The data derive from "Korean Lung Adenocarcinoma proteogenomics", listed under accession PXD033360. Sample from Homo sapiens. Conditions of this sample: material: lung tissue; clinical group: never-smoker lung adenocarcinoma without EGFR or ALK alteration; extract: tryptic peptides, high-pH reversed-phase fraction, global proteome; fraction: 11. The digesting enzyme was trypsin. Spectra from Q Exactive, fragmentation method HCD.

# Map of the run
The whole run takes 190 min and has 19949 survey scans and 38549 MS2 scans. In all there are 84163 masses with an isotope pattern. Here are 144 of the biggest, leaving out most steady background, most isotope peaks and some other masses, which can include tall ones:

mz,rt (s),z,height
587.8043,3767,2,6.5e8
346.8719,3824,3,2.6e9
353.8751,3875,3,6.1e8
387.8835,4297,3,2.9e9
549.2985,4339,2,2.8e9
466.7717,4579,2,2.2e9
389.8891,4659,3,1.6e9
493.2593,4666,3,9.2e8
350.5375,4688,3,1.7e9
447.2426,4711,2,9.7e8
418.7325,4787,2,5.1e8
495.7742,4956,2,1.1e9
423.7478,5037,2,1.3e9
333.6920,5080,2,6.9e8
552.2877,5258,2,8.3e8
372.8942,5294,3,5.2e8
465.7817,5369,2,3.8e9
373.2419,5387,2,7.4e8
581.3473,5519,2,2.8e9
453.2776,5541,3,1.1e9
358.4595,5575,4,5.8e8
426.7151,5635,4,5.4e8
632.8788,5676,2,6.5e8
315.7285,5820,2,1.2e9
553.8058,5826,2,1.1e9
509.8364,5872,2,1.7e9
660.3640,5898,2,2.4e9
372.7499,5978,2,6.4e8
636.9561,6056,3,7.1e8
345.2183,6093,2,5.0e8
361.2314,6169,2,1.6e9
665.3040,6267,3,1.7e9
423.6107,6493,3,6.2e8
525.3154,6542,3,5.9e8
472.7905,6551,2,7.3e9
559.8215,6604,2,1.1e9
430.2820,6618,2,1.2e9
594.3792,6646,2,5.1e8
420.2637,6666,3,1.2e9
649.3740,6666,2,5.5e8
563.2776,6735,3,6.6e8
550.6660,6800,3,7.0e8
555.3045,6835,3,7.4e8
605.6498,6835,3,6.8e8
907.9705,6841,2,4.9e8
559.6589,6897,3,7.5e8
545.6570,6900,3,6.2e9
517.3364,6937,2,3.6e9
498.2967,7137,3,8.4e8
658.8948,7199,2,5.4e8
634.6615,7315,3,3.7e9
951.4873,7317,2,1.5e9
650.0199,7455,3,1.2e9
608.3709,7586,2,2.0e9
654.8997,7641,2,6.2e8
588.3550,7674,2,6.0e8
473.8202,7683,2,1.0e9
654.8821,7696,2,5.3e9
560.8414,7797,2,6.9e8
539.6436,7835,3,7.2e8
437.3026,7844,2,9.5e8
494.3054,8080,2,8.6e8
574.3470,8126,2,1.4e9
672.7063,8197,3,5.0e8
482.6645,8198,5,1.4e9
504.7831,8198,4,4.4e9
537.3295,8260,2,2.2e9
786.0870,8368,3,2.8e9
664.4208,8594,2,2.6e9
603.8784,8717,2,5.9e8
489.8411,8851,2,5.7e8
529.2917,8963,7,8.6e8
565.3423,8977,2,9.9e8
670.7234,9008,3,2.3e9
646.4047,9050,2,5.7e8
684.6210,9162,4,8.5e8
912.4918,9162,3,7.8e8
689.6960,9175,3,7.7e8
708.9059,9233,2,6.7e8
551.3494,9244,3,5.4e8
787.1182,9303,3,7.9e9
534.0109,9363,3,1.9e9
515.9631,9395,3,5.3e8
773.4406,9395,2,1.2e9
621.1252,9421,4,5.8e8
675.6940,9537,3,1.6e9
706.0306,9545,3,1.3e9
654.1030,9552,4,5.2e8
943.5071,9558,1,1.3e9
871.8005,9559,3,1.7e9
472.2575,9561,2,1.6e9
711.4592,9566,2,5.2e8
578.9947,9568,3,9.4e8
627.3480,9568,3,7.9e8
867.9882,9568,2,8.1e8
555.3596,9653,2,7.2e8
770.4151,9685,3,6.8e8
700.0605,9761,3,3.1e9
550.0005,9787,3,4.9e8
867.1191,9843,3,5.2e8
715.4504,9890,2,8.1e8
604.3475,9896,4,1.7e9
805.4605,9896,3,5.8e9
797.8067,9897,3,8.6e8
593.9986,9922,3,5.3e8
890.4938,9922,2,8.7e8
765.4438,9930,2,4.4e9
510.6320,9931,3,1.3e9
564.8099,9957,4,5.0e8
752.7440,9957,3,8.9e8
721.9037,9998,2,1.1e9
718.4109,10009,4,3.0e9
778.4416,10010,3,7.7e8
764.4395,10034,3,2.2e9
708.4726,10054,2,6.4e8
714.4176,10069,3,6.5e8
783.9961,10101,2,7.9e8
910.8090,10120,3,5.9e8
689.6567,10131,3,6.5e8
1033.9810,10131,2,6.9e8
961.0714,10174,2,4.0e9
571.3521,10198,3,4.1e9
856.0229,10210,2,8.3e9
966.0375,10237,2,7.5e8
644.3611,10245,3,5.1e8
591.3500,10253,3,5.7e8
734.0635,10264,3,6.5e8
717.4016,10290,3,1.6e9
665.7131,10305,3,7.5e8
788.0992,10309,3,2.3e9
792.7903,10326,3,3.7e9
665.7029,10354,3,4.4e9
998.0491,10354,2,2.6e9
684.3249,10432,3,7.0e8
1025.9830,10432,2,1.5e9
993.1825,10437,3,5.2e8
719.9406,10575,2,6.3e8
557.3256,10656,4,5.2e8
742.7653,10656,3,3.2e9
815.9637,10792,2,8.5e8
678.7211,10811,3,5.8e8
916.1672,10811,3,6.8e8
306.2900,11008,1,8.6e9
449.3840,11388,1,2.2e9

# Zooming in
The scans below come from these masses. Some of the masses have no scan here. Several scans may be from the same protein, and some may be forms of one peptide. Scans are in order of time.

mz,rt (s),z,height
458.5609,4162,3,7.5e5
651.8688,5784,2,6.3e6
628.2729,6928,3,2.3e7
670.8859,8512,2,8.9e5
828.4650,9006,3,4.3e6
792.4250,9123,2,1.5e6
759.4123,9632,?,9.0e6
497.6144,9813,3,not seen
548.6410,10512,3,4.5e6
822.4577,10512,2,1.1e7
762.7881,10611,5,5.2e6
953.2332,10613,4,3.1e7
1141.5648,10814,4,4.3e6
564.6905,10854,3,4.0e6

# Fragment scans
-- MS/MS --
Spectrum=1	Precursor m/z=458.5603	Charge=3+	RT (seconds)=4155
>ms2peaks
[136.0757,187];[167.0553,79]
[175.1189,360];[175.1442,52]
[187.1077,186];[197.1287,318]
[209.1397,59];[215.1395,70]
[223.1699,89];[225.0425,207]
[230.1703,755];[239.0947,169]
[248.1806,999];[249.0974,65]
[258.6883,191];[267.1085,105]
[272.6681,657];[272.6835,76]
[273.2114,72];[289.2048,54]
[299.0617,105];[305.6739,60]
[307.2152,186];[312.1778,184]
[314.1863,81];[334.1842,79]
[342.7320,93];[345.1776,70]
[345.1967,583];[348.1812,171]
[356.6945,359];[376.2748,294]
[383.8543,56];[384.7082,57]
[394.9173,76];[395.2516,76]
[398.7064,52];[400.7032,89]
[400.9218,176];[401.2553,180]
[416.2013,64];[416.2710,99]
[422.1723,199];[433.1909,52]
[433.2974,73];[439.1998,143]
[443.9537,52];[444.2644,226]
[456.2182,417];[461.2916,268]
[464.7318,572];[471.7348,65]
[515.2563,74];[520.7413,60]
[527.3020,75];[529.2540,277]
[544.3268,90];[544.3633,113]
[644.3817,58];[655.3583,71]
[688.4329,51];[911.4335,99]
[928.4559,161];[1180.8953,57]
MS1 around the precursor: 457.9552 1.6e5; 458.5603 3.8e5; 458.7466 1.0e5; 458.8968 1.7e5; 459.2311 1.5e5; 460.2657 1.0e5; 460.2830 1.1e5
Interpretation: no confident match

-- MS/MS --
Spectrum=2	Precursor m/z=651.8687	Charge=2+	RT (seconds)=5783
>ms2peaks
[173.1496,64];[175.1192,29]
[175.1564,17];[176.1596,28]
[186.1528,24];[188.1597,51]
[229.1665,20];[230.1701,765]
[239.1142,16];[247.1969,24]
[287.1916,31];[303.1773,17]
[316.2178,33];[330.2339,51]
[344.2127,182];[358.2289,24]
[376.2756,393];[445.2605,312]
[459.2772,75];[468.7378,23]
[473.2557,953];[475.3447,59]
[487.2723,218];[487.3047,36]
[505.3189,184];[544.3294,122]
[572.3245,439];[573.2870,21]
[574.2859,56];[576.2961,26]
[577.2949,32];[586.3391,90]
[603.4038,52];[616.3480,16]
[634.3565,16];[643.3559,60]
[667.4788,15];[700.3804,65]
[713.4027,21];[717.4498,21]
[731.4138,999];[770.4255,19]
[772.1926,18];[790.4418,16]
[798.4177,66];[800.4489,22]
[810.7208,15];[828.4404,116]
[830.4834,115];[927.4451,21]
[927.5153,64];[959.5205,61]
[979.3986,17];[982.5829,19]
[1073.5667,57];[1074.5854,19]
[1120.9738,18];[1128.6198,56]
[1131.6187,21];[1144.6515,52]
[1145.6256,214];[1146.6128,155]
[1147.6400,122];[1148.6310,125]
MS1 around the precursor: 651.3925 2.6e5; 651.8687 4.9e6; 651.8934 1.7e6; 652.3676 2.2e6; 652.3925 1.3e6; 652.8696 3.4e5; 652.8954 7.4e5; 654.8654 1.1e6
Interpretation: (tmt)-NEVPEEK(tmt)
Posterior probability: 99%
From: Plasma membrane calcium-transporting ATPase 4 (ATP2B4, P23634)
Fragment assignments:
tag ion	230.17
a1	316.22
b1	344.21
y1	376.28
a2	445.26
b2	473.26
y2-18	487.30
y2	505.32
a3	544.33
b3	572.32
y3-18	616.35
y3	634.36
precursor-17^2	643.36
y4-18	713.40
y4	731.41
a5	770.43
b5	798.42
y5	830.48
y6	959.52
Probably co-isolated: (tmt)-GAEVNQVK(tmt), 2+, precursor 651.89. Ions: b2 358.23, y2 475.34, b3 487.27, b4 586.34, y3 603.40, b5 700.38, y4 717.45, b6 828.44, b7 927.52

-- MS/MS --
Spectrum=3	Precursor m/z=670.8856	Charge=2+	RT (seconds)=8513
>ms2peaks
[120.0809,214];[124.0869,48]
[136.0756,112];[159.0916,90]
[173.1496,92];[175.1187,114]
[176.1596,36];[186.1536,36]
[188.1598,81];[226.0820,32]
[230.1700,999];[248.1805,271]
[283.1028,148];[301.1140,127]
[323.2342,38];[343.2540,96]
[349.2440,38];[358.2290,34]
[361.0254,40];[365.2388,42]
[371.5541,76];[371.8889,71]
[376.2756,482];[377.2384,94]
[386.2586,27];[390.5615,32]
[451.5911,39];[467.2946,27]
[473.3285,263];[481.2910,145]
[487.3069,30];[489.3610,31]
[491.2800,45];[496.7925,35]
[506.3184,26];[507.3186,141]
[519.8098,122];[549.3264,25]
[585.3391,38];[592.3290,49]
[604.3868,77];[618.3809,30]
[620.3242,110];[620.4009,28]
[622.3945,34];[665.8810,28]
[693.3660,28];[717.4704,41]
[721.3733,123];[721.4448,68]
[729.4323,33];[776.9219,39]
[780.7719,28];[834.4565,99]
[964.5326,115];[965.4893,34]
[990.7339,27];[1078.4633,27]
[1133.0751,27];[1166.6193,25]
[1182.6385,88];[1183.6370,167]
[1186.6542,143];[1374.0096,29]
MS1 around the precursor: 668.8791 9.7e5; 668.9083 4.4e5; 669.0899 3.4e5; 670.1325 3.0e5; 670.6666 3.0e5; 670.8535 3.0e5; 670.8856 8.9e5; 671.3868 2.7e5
Interpretation: (tmt)-FNETLMK(tmt)
Posterior probability: 99%
From: WD repeat-containing protein 36 (WDR36, Q8NI36)
Fragment assignments:
imm F	120.08
tag ion	230.17
a1	349.24
y1	376.28
b1	377.24
b2	491.28
y2	507.32
a3	592.33
b3	620.32
y3	620.40
b4	721.37
y4	721.44
b5	834.46
y6	964.53
b6	965.49

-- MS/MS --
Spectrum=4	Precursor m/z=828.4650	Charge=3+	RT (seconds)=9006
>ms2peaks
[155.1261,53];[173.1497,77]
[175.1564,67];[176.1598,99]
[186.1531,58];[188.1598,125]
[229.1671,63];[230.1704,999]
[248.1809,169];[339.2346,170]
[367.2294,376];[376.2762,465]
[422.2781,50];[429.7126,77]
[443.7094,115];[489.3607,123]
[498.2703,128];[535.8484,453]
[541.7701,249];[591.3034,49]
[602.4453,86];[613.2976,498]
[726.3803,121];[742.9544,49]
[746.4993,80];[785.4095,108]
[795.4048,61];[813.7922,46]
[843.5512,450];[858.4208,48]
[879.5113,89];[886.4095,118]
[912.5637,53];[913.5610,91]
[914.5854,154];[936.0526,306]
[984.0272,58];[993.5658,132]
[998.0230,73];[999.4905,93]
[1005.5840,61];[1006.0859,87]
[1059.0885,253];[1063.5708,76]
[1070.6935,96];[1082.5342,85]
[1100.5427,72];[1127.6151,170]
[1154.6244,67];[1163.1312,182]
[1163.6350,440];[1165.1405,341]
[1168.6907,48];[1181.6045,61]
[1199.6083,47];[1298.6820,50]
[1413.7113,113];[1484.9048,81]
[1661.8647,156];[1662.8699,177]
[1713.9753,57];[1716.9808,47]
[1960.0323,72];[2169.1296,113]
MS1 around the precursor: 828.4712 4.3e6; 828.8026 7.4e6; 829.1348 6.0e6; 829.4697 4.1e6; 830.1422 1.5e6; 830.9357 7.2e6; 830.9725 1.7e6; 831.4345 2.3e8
Interpretation: (tmt)-HMDLC(cam)LTVVDRAPGSLIK(tmt)
Posterior probability: 99%
From: Polypeptide N-acetylgalactosaminyltransferase 2 (GALNT2, Q10471)
Fragment assignments:
tag ion	230.17
a1	339.23
b1	367.23
y1	376.28
y6^2	422.28
b5^2	443.71
y2	489.36
b2	498.27
y8^2	535.85
b7-18^2	541.77
b8-18^2	591.30
y3	602.45
b3	613.30
b4	726.38
y12^2	742.95
y5	746.50
b11^2	785.41
y6	843.55
a5	858.42
y14^2	879.51
b5	886.41
y7	914.59
y15^2	936.05
y16^2	993.57
b16^2	998.02
b6	999.49
y17^2	1059.09
y8	1070.69
b7-18	1082.53
b7	1100.54
y9-17	1168.69
b8-18	1181.60
b8	1199.61
b9	1298.68
b10	1413.71
y12	1484.90

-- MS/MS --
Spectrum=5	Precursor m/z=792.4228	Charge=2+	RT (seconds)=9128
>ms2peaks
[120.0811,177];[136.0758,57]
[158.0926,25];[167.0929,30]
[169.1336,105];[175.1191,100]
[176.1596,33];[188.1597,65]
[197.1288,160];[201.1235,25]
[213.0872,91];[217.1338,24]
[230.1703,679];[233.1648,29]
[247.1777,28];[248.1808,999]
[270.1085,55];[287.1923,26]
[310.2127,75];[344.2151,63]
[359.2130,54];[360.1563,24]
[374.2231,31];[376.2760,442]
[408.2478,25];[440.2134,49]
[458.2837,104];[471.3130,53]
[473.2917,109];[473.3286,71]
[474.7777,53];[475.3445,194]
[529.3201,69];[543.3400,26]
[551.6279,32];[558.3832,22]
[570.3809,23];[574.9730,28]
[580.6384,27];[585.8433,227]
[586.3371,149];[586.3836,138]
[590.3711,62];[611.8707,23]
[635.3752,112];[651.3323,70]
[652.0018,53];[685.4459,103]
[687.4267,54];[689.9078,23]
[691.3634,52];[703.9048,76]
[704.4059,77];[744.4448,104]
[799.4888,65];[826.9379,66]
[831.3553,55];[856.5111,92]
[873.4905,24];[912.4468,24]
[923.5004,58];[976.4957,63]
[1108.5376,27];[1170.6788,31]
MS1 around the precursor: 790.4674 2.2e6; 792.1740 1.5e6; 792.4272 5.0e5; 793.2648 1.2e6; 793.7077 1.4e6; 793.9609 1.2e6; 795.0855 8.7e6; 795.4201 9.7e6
Interpretation: no confident match

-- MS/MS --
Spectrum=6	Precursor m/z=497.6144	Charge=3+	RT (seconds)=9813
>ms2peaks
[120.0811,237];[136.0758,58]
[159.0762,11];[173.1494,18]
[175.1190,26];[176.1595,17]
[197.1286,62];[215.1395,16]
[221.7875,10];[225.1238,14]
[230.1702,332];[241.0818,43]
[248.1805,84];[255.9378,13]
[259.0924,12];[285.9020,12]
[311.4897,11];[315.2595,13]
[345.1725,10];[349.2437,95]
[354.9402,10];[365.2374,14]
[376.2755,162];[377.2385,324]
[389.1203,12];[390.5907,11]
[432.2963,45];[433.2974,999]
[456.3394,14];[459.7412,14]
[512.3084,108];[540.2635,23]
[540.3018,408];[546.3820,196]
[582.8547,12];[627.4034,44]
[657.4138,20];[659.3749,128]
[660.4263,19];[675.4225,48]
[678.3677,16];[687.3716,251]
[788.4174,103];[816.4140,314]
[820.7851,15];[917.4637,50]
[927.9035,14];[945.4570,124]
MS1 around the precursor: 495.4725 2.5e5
Interpretation: (tmt)-FYFEELGK(tmt)
Posterior probability: 99%
From: Polypeptide N-acetylgalactosaminyltransferase 2 (GALNT2, Q10471)
Fragment assignments:
imm F	120.08
imm Y	136.08
tag ion	230.17
internal-EE-18	241.08
internal-EE	259.09
a1	349.24
y1	376.28
b1	377.24
y2	433.30
a2	512.31
b2	540.30
y3	546.38
y4-18	657.41
a3	659.37
y4	675.42
b3	687.37
a4	788.42
b4	816.41
a5	917.46
b5	945.46

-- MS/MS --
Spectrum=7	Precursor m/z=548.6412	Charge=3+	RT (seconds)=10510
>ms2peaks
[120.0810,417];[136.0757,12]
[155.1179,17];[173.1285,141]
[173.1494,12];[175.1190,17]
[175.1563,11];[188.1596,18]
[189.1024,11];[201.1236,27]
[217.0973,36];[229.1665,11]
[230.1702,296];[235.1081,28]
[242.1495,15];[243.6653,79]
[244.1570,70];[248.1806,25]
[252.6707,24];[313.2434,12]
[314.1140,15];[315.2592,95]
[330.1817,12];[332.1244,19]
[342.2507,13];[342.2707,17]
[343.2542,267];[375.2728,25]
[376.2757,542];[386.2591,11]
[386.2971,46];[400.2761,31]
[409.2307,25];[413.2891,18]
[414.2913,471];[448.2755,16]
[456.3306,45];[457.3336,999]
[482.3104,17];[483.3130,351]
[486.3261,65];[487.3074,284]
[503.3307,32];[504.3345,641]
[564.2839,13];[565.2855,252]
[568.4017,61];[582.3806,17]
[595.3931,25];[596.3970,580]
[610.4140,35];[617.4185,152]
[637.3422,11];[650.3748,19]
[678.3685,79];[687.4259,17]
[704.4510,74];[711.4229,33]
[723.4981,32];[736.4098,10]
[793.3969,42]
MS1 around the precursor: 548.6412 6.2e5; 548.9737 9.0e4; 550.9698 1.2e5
Interpretation: (tmt)-IAC(triox)LDFSLQK(tmt)
Posterior probability: 90%
From: T-complex protein 1 subunit alpha (TCP1, P17987)
Fragment assignments:
imm F	120.08
internal-SL-28	173.13
internal-SL	201.12
internal-FS-18	217.10
tag ion	230.17
internal-FS	235.11
internal-LQ	242.15
y2-17^2	244.16
y2^2	252.67
a1	315.26
b1	343.25
y1	376.28
a2	386.30
b2	414.29
y2-18	486.33
y2-17	487.31
y2	504.33
b3	565.29
y3	617.42
a4	650.37
b4	678.37
y4-17	687.43
y4	704.45
b5	793.40

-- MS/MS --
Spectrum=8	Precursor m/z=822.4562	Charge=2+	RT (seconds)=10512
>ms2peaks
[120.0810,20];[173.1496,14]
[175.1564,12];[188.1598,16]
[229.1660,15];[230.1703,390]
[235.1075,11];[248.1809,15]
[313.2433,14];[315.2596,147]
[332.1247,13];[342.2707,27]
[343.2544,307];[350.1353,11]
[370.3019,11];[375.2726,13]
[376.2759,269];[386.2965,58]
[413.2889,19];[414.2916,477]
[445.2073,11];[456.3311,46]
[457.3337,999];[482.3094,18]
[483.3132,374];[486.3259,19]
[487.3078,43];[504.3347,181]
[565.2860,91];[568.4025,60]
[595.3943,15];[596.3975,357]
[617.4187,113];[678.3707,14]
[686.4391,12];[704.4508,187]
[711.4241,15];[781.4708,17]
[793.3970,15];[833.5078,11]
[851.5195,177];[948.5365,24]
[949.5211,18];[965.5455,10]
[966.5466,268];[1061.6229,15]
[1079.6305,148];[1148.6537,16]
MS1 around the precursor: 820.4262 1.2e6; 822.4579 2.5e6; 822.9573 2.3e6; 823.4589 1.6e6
The same neutral mass as scan 7, in a different charge state and at about the same time. The peaks in common include that scan's b2, b3, b4, b5, y1, y2, y3 and y4.
Interpretation: (tmt)-IAC(triox)LDFSLQK(tmt)
Posterior probability: 90%
From: T-complex protein 1 subunit alpha (TCP1, P17987)
Fragment assignments:
imm F	120.08
tag ion	230.17
internal-FS	235.11
a1	315.26
internal-DFS-18	332.12
b1	343.25
internal-DFS	350.14
y1	376.28
a2	386.30
b2	414.29
y2-18	486.33
y2-17	487.31
y2	504.33
b3	565.29
y3	617.42
b4	678.37
y4-18	686.44
y4	704.45
b5	793.40
y5-18	833.51
y5	851.52
y6-18	948.54
y6-17	949.52
y6	966.55
y7-18	1061.62
y7	1079.63

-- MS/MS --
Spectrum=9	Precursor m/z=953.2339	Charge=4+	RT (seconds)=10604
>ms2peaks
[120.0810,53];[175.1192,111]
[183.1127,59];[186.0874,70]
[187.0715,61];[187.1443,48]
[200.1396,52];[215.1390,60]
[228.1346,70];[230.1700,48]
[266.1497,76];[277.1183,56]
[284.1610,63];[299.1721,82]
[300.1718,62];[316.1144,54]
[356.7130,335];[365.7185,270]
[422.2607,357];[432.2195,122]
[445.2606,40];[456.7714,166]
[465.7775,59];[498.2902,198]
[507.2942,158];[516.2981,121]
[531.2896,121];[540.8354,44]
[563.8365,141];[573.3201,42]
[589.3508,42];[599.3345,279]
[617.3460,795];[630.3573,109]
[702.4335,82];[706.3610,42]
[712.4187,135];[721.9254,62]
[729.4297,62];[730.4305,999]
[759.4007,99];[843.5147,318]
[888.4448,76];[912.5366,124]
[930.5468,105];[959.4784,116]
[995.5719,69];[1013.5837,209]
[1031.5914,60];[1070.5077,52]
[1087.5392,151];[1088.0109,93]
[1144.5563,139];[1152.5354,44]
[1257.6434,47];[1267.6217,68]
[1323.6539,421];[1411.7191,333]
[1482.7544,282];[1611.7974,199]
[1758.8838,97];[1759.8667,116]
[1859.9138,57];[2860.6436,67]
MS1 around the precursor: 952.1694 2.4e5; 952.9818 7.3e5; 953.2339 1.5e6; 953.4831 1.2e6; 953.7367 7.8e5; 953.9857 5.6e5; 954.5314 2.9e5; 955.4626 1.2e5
Interpretation: (tmt)-ASGATILSTLANLEGEETFEAAM(ox)LGQAEEVVQER
Posterior probability: 90%
From: T-complex protein 1 subunit alpha (TCP1, P17987)
Fragment assignments:
imm F	120.08
y1	175.12
internal-AN	186.09
internal-EG	187.07
internal-TI-28	187.14
internal-NL-28	200.14
internal-TI	215.14
internal-NL	228.13
tag ion	230.17
y4^2	266.15
internal-FE	277.12
internal-LAN	299.17
internal-EGE	316.11
y3	432.22
b3	445.26
b4-18	498.29
b4	516.30
y4	531.29
a5	589.35
b5-18	599.33
b5	617.35
y5	630.36
a6	702.43
b6-18	712.42
b6	730.43
y6	759.40
b7	843.51
y7	888.44
b8-18	912.54
b8	930.55
y8	959.48
b9-18	1013.58
b9	1031.59
y9-17	1070.51
y9	1087.54
y10	1144.56
y11	1257.64
y13-64	1411.72
y14-64	1482.75
y15-64	1611.80
y17-64	1859.91

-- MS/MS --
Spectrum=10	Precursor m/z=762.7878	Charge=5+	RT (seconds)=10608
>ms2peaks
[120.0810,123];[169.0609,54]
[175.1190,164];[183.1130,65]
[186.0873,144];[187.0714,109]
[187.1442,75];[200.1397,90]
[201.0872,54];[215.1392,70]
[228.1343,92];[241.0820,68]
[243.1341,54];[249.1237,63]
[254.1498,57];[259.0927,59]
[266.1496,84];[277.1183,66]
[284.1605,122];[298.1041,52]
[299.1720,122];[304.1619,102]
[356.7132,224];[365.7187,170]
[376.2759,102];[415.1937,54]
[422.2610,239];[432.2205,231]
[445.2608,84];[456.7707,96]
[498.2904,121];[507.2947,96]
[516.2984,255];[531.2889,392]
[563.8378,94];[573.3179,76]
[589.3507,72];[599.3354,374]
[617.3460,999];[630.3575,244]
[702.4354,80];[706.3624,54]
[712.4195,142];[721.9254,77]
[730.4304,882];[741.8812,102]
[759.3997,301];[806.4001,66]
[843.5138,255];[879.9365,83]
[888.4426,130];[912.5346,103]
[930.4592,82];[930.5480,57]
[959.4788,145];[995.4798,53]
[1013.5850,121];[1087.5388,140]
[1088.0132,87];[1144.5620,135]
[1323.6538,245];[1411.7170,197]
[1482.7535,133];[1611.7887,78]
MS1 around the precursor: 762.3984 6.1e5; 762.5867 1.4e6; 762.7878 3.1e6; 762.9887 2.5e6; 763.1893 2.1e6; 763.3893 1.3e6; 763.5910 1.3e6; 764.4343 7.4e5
Same neutral mass as scan 9, in a different charge state and at about the same time. Shared peaks include scan 9's y4, y4^2, y5, y6, y7, y8, y9 and y10.
Interpretation: (tmt)-ASGATILSTLANLEGEETFEAAM(ox)LGQAEEVVQER
Posterior probability: 90%
From: T-complex protein 1 subunit alpha (TCP1, P17987)
Fragment assignments:
imm F	120.08
internal-EG-18	169.06
y1	175.12
internal-AN	186.09
internal-EG	187.07
internal-TI-28	187.14
internal-NL-28	200.14
internal-EA	201.09
internal-TI	215.14
internal-NL	228.13
internal-EE-18	241.08
internal-LE	243.13
internal-TF	249.12
internal-EE	259.09
y4^2	266.15
internal-FE	277.12
internal-LAN	299.17
y2	304.16
y3-17	415.19
y3	432.22
b3	445.26
b4-18	498.29
b4	516.30
y4	531.29
a5	589.35
b5-18	599.34
b5	617.35
y5	630.36
a6	702.44
b6-18	712.42
b6	730.43
y6	759.40
b7	843.51
y7	888.44
b8-18	912.53
b8	930.55
y8	959.48
b9-18	1013.59
y9	1087.54
y10	1144.56
y13-64	1411.72
y14-64	1482.75
y15-64	1611.79

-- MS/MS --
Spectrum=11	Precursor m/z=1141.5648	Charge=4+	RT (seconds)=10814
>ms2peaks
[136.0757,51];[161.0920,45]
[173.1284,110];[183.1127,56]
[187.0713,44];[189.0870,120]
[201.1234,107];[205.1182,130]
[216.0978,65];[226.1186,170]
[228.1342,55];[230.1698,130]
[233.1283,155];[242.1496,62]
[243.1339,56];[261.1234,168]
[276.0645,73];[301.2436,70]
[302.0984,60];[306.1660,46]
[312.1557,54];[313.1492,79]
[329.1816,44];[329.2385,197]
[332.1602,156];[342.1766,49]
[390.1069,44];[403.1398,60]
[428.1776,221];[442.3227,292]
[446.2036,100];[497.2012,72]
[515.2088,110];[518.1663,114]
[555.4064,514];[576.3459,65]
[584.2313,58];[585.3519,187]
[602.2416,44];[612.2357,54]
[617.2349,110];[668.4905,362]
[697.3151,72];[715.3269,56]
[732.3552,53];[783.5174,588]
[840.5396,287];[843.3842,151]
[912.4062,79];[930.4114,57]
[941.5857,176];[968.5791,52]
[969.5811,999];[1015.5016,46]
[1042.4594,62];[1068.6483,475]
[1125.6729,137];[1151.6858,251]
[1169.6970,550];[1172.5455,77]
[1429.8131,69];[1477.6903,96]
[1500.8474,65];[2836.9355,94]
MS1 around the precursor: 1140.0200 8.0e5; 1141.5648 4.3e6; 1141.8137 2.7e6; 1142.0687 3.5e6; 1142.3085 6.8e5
Interpretation: (tmt)-VLLLDGEVTPYANTNNNAVDC(cam)NQVQLPQSDSSLQSLETSV picked at isotope +1
Posterior probability: 60%
Also possible: (tmt)-VLLLDGEVTPYANTN(deam)NNAVDC(cam)NQVQLPQSDSSLQSLETSV [5%]; (tmt)-VLLLDGEVTPYANTNNNAVDC(cam)N(deam)QVQLPQSDSSLQSLETSV [5%]; (tmt)-VLLLDGEVTPYANTNN(deam)NAVDC(cam)NQVQLPQSDSSLQSLETSV [5%]
From: Plasma membrane calcium-transporting ATPase 4 (ATP2B4, P23634), if the peptide is right
Fragment assignments under the best match:
imm Y	136.08
internal-TS-28	161.09
internal-VT-28	173.13
internal-VT-18	183.11
internal-GE	187.07
internal-TS	189.09
internal-VT	201.12
y2	205.12
internal-NT	216.10
internal-PQ	226.12
internal-QV	228.13
tag ion	230.17
internal-PY-28	233.13
internal-QL	242.15
internal-LE	243.13
internal-PY	261.12
internal-DC(cam)	276.06
a1	301.24
internal-DGE	302.10
y3	306.17
internal-PQS	313.15
internal-SLQ	329.18
b1	329.24
internal-PYA	332.16
internal-NQV	342.18
internal-DC(cam)N	390.11
internal-C(cam)NQ	403.14
internal-PQSD	428.18
b2	442.32
internal-PYAN	446.20
internal-PQSDS	515.21
internal-DC(cam)NQ	518.17
b3	555.41
internal-PQSDSS	602.24
b4	668.49
b5	783.52
b6	840.54
a7	941.59
b7	969.58
b8	1068.65
b9-18	1151.69
b9	1169.70
b11	1429.81
y14	1477.69
b12	1500.85

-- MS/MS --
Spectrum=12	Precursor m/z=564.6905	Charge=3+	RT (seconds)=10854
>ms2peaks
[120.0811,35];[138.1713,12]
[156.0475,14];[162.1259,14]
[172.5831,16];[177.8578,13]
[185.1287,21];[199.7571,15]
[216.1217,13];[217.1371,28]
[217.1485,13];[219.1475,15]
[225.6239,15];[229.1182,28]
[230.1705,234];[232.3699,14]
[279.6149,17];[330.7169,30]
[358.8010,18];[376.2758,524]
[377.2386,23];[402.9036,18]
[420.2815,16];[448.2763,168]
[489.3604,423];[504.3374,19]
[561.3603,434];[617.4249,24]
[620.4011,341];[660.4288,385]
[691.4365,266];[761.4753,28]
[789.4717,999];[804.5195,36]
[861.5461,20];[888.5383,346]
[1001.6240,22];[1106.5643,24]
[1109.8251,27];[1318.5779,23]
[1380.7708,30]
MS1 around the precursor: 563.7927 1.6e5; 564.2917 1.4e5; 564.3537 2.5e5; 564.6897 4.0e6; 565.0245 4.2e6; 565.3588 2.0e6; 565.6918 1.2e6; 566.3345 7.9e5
Interpretation: (tmt)-FALVEVIAMIK(tmt)
Posterior probability: 99%
From: Cytoplasmic FMR1-interacting protein 1 (CYFIP1, Q7L576)
Fragment assignments:
imm F	120.08
internal-AL	185.13
internal-VE	229.12
tag ion	230.17
y1	376.28
b1	377.24
a2	420.28
b2	448.28
y2	489.36
b3	561.36
y3	620.40
b4	660.43
y4	691.44
a5	761.48
b5	789.47
y5	804.52
b6	888.54
b7	1001.62

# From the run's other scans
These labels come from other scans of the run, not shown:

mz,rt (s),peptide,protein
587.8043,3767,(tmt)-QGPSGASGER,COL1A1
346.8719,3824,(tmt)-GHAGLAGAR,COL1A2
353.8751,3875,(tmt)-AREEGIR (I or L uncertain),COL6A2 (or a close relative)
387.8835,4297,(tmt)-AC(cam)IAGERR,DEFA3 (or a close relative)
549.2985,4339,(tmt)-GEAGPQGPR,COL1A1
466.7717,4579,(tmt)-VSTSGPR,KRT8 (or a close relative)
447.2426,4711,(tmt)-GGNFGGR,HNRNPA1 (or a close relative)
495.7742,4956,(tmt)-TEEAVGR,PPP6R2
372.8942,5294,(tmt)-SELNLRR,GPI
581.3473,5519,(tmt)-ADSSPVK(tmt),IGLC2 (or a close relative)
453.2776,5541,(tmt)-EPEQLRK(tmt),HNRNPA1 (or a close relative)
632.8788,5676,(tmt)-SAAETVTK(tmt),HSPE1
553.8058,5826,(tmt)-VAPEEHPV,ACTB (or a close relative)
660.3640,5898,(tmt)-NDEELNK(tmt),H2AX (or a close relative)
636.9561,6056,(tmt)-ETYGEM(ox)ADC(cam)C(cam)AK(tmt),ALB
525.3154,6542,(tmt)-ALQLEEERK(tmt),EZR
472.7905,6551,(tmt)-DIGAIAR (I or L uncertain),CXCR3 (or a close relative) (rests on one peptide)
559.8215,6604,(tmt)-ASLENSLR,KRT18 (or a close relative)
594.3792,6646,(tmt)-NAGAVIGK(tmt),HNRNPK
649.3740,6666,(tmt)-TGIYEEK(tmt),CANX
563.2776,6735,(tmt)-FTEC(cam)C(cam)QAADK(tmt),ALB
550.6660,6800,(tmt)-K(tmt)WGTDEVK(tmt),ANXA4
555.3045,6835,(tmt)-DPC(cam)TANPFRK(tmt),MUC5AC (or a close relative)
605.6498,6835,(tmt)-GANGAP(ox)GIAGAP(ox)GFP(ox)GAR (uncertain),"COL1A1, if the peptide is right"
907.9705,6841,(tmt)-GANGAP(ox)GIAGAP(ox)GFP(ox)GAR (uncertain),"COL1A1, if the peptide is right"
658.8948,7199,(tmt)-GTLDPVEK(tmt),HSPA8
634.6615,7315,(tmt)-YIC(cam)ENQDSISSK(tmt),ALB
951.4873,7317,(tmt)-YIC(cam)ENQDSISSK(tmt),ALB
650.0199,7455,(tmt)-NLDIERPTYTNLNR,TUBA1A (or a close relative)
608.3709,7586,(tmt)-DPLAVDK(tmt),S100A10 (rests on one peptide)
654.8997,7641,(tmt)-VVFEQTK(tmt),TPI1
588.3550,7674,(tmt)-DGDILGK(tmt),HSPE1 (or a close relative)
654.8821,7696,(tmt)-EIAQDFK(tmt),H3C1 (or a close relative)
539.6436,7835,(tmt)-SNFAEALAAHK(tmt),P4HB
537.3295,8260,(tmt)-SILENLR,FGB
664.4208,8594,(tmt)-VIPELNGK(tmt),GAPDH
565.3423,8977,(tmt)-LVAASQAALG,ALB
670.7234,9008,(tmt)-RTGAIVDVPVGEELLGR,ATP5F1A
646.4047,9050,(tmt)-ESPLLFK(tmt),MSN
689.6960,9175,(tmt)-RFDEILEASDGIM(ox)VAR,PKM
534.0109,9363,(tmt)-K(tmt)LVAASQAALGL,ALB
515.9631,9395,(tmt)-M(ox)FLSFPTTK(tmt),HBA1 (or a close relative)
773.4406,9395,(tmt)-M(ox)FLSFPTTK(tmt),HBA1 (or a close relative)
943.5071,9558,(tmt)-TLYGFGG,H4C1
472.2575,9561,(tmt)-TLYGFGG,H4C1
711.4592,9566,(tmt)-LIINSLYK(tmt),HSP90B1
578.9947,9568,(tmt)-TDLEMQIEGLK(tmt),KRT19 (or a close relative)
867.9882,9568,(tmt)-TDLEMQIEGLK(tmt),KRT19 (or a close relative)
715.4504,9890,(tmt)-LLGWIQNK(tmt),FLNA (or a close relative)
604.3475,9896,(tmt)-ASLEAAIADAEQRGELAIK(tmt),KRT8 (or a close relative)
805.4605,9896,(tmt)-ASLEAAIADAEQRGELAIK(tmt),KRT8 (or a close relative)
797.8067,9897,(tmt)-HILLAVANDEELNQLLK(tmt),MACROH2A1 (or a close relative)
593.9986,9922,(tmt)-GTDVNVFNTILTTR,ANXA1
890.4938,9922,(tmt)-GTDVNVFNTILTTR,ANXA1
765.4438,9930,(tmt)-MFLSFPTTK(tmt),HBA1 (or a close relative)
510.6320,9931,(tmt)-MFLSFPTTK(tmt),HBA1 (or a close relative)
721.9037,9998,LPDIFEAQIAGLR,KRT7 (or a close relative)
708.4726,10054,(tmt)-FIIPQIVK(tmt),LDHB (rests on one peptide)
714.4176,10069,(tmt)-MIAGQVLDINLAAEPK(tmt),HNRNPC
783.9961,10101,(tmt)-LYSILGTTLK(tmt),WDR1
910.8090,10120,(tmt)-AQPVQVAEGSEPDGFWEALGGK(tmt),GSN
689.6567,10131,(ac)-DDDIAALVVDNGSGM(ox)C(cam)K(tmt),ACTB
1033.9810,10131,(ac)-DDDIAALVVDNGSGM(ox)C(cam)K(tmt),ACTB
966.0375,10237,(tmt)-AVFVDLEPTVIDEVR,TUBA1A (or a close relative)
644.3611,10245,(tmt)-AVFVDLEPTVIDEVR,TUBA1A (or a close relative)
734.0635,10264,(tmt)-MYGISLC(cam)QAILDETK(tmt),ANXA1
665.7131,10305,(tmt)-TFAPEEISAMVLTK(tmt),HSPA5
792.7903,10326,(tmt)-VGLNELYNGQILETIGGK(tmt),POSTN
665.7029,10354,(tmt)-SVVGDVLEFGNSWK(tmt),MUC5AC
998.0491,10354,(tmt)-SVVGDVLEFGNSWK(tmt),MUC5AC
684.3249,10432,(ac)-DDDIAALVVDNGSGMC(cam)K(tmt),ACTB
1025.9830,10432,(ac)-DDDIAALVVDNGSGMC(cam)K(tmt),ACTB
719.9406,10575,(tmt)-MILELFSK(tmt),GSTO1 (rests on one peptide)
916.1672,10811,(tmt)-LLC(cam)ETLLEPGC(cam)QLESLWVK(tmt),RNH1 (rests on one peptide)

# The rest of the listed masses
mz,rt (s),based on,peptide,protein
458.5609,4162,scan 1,unknown,-
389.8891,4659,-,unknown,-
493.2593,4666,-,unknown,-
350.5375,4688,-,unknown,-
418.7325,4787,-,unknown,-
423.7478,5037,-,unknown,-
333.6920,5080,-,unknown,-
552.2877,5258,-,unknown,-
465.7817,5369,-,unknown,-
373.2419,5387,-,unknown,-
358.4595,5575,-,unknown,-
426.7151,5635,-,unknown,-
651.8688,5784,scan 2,(tmt)-NEVPEEK(tmt),ATP2B4
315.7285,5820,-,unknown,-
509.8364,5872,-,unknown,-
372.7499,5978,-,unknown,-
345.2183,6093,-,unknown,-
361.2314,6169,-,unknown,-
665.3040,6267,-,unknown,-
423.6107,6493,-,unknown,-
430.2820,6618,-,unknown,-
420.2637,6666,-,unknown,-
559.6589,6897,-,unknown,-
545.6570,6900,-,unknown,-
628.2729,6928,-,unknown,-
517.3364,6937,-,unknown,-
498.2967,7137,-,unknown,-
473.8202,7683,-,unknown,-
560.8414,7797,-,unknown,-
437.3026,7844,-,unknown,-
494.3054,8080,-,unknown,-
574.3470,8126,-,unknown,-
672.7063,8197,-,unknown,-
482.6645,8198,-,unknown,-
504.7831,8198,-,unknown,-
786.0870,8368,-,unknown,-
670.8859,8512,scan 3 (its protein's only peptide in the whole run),(tmt)-FNETLMK(tmt),WDR36 (rests on one peptide)
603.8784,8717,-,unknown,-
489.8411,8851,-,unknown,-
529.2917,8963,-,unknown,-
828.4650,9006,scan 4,(tmt)-HMDLC(cam)LTVVDRAPGSLIK(tmt),GALNT2
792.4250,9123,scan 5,unknown,-
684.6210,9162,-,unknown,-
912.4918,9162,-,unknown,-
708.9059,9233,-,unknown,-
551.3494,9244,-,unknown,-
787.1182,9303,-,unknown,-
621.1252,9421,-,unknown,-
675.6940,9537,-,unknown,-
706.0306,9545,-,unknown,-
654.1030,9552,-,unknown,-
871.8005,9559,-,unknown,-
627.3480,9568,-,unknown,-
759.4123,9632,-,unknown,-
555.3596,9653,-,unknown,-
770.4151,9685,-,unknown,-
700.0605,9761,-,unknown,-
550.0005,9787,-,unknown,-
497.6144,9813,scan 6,(tmt)-FYFEELGK(tmt),GALNT2
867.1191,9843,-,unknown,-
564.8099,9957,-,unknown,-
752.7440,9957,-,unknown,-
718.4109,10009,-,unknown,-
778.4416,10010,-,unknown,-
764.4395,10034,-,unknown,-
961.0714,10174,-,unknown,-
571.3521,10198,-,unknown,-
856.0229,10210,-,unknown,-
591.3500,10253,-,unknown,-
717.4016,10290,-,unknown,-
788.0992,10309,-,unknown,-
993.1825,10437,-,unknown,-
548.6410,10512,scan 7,(tmt)-IAC(triox)LDFSLQK(tmt),TCP1
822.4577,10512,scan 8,(tmt)-IAC(triox)LDFSLQK(tmt),TCP1
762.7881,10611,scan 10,(tmt)-ASGATILSTLANLEGEETFEAAM(ox)LGQAEEVVQER,TCP1
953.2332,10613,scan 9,(tmt)-ASGATILSTLANLEGEETFEAAM(ox)LGQAEEVVQER,TCP1
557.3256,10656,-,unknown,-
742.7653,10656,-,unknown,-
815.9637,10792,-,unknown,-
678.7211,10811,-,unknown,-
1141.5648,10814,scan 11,(tmt)-VLLLDGEVTPYANTNNNAVDC(cam)NQVQLPQSDSSLQSLETSV picked at isotope +1 (uncertain),"ATP2B4, if the peptide is right"
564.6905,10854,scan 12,(tmt)-FALVEVIAMIK(tmt),CYFIP1
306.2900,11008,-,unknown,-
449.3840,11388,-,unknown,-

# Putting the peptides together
- Scans 4 and 6: 2 peptides of Polypeptide N-acetylgalactosaminyltransferase 2 (GALNT2, Q10471). These scans cover residues 316-323 and 492-509 of its 571 residues.
- Scans 7, 8, 9 and 10: 2 peptides of T-complex protein 1 subunit alpha (TCP1, P17987). These scans cover residues 234-243 and 322-355 of its 556 residues.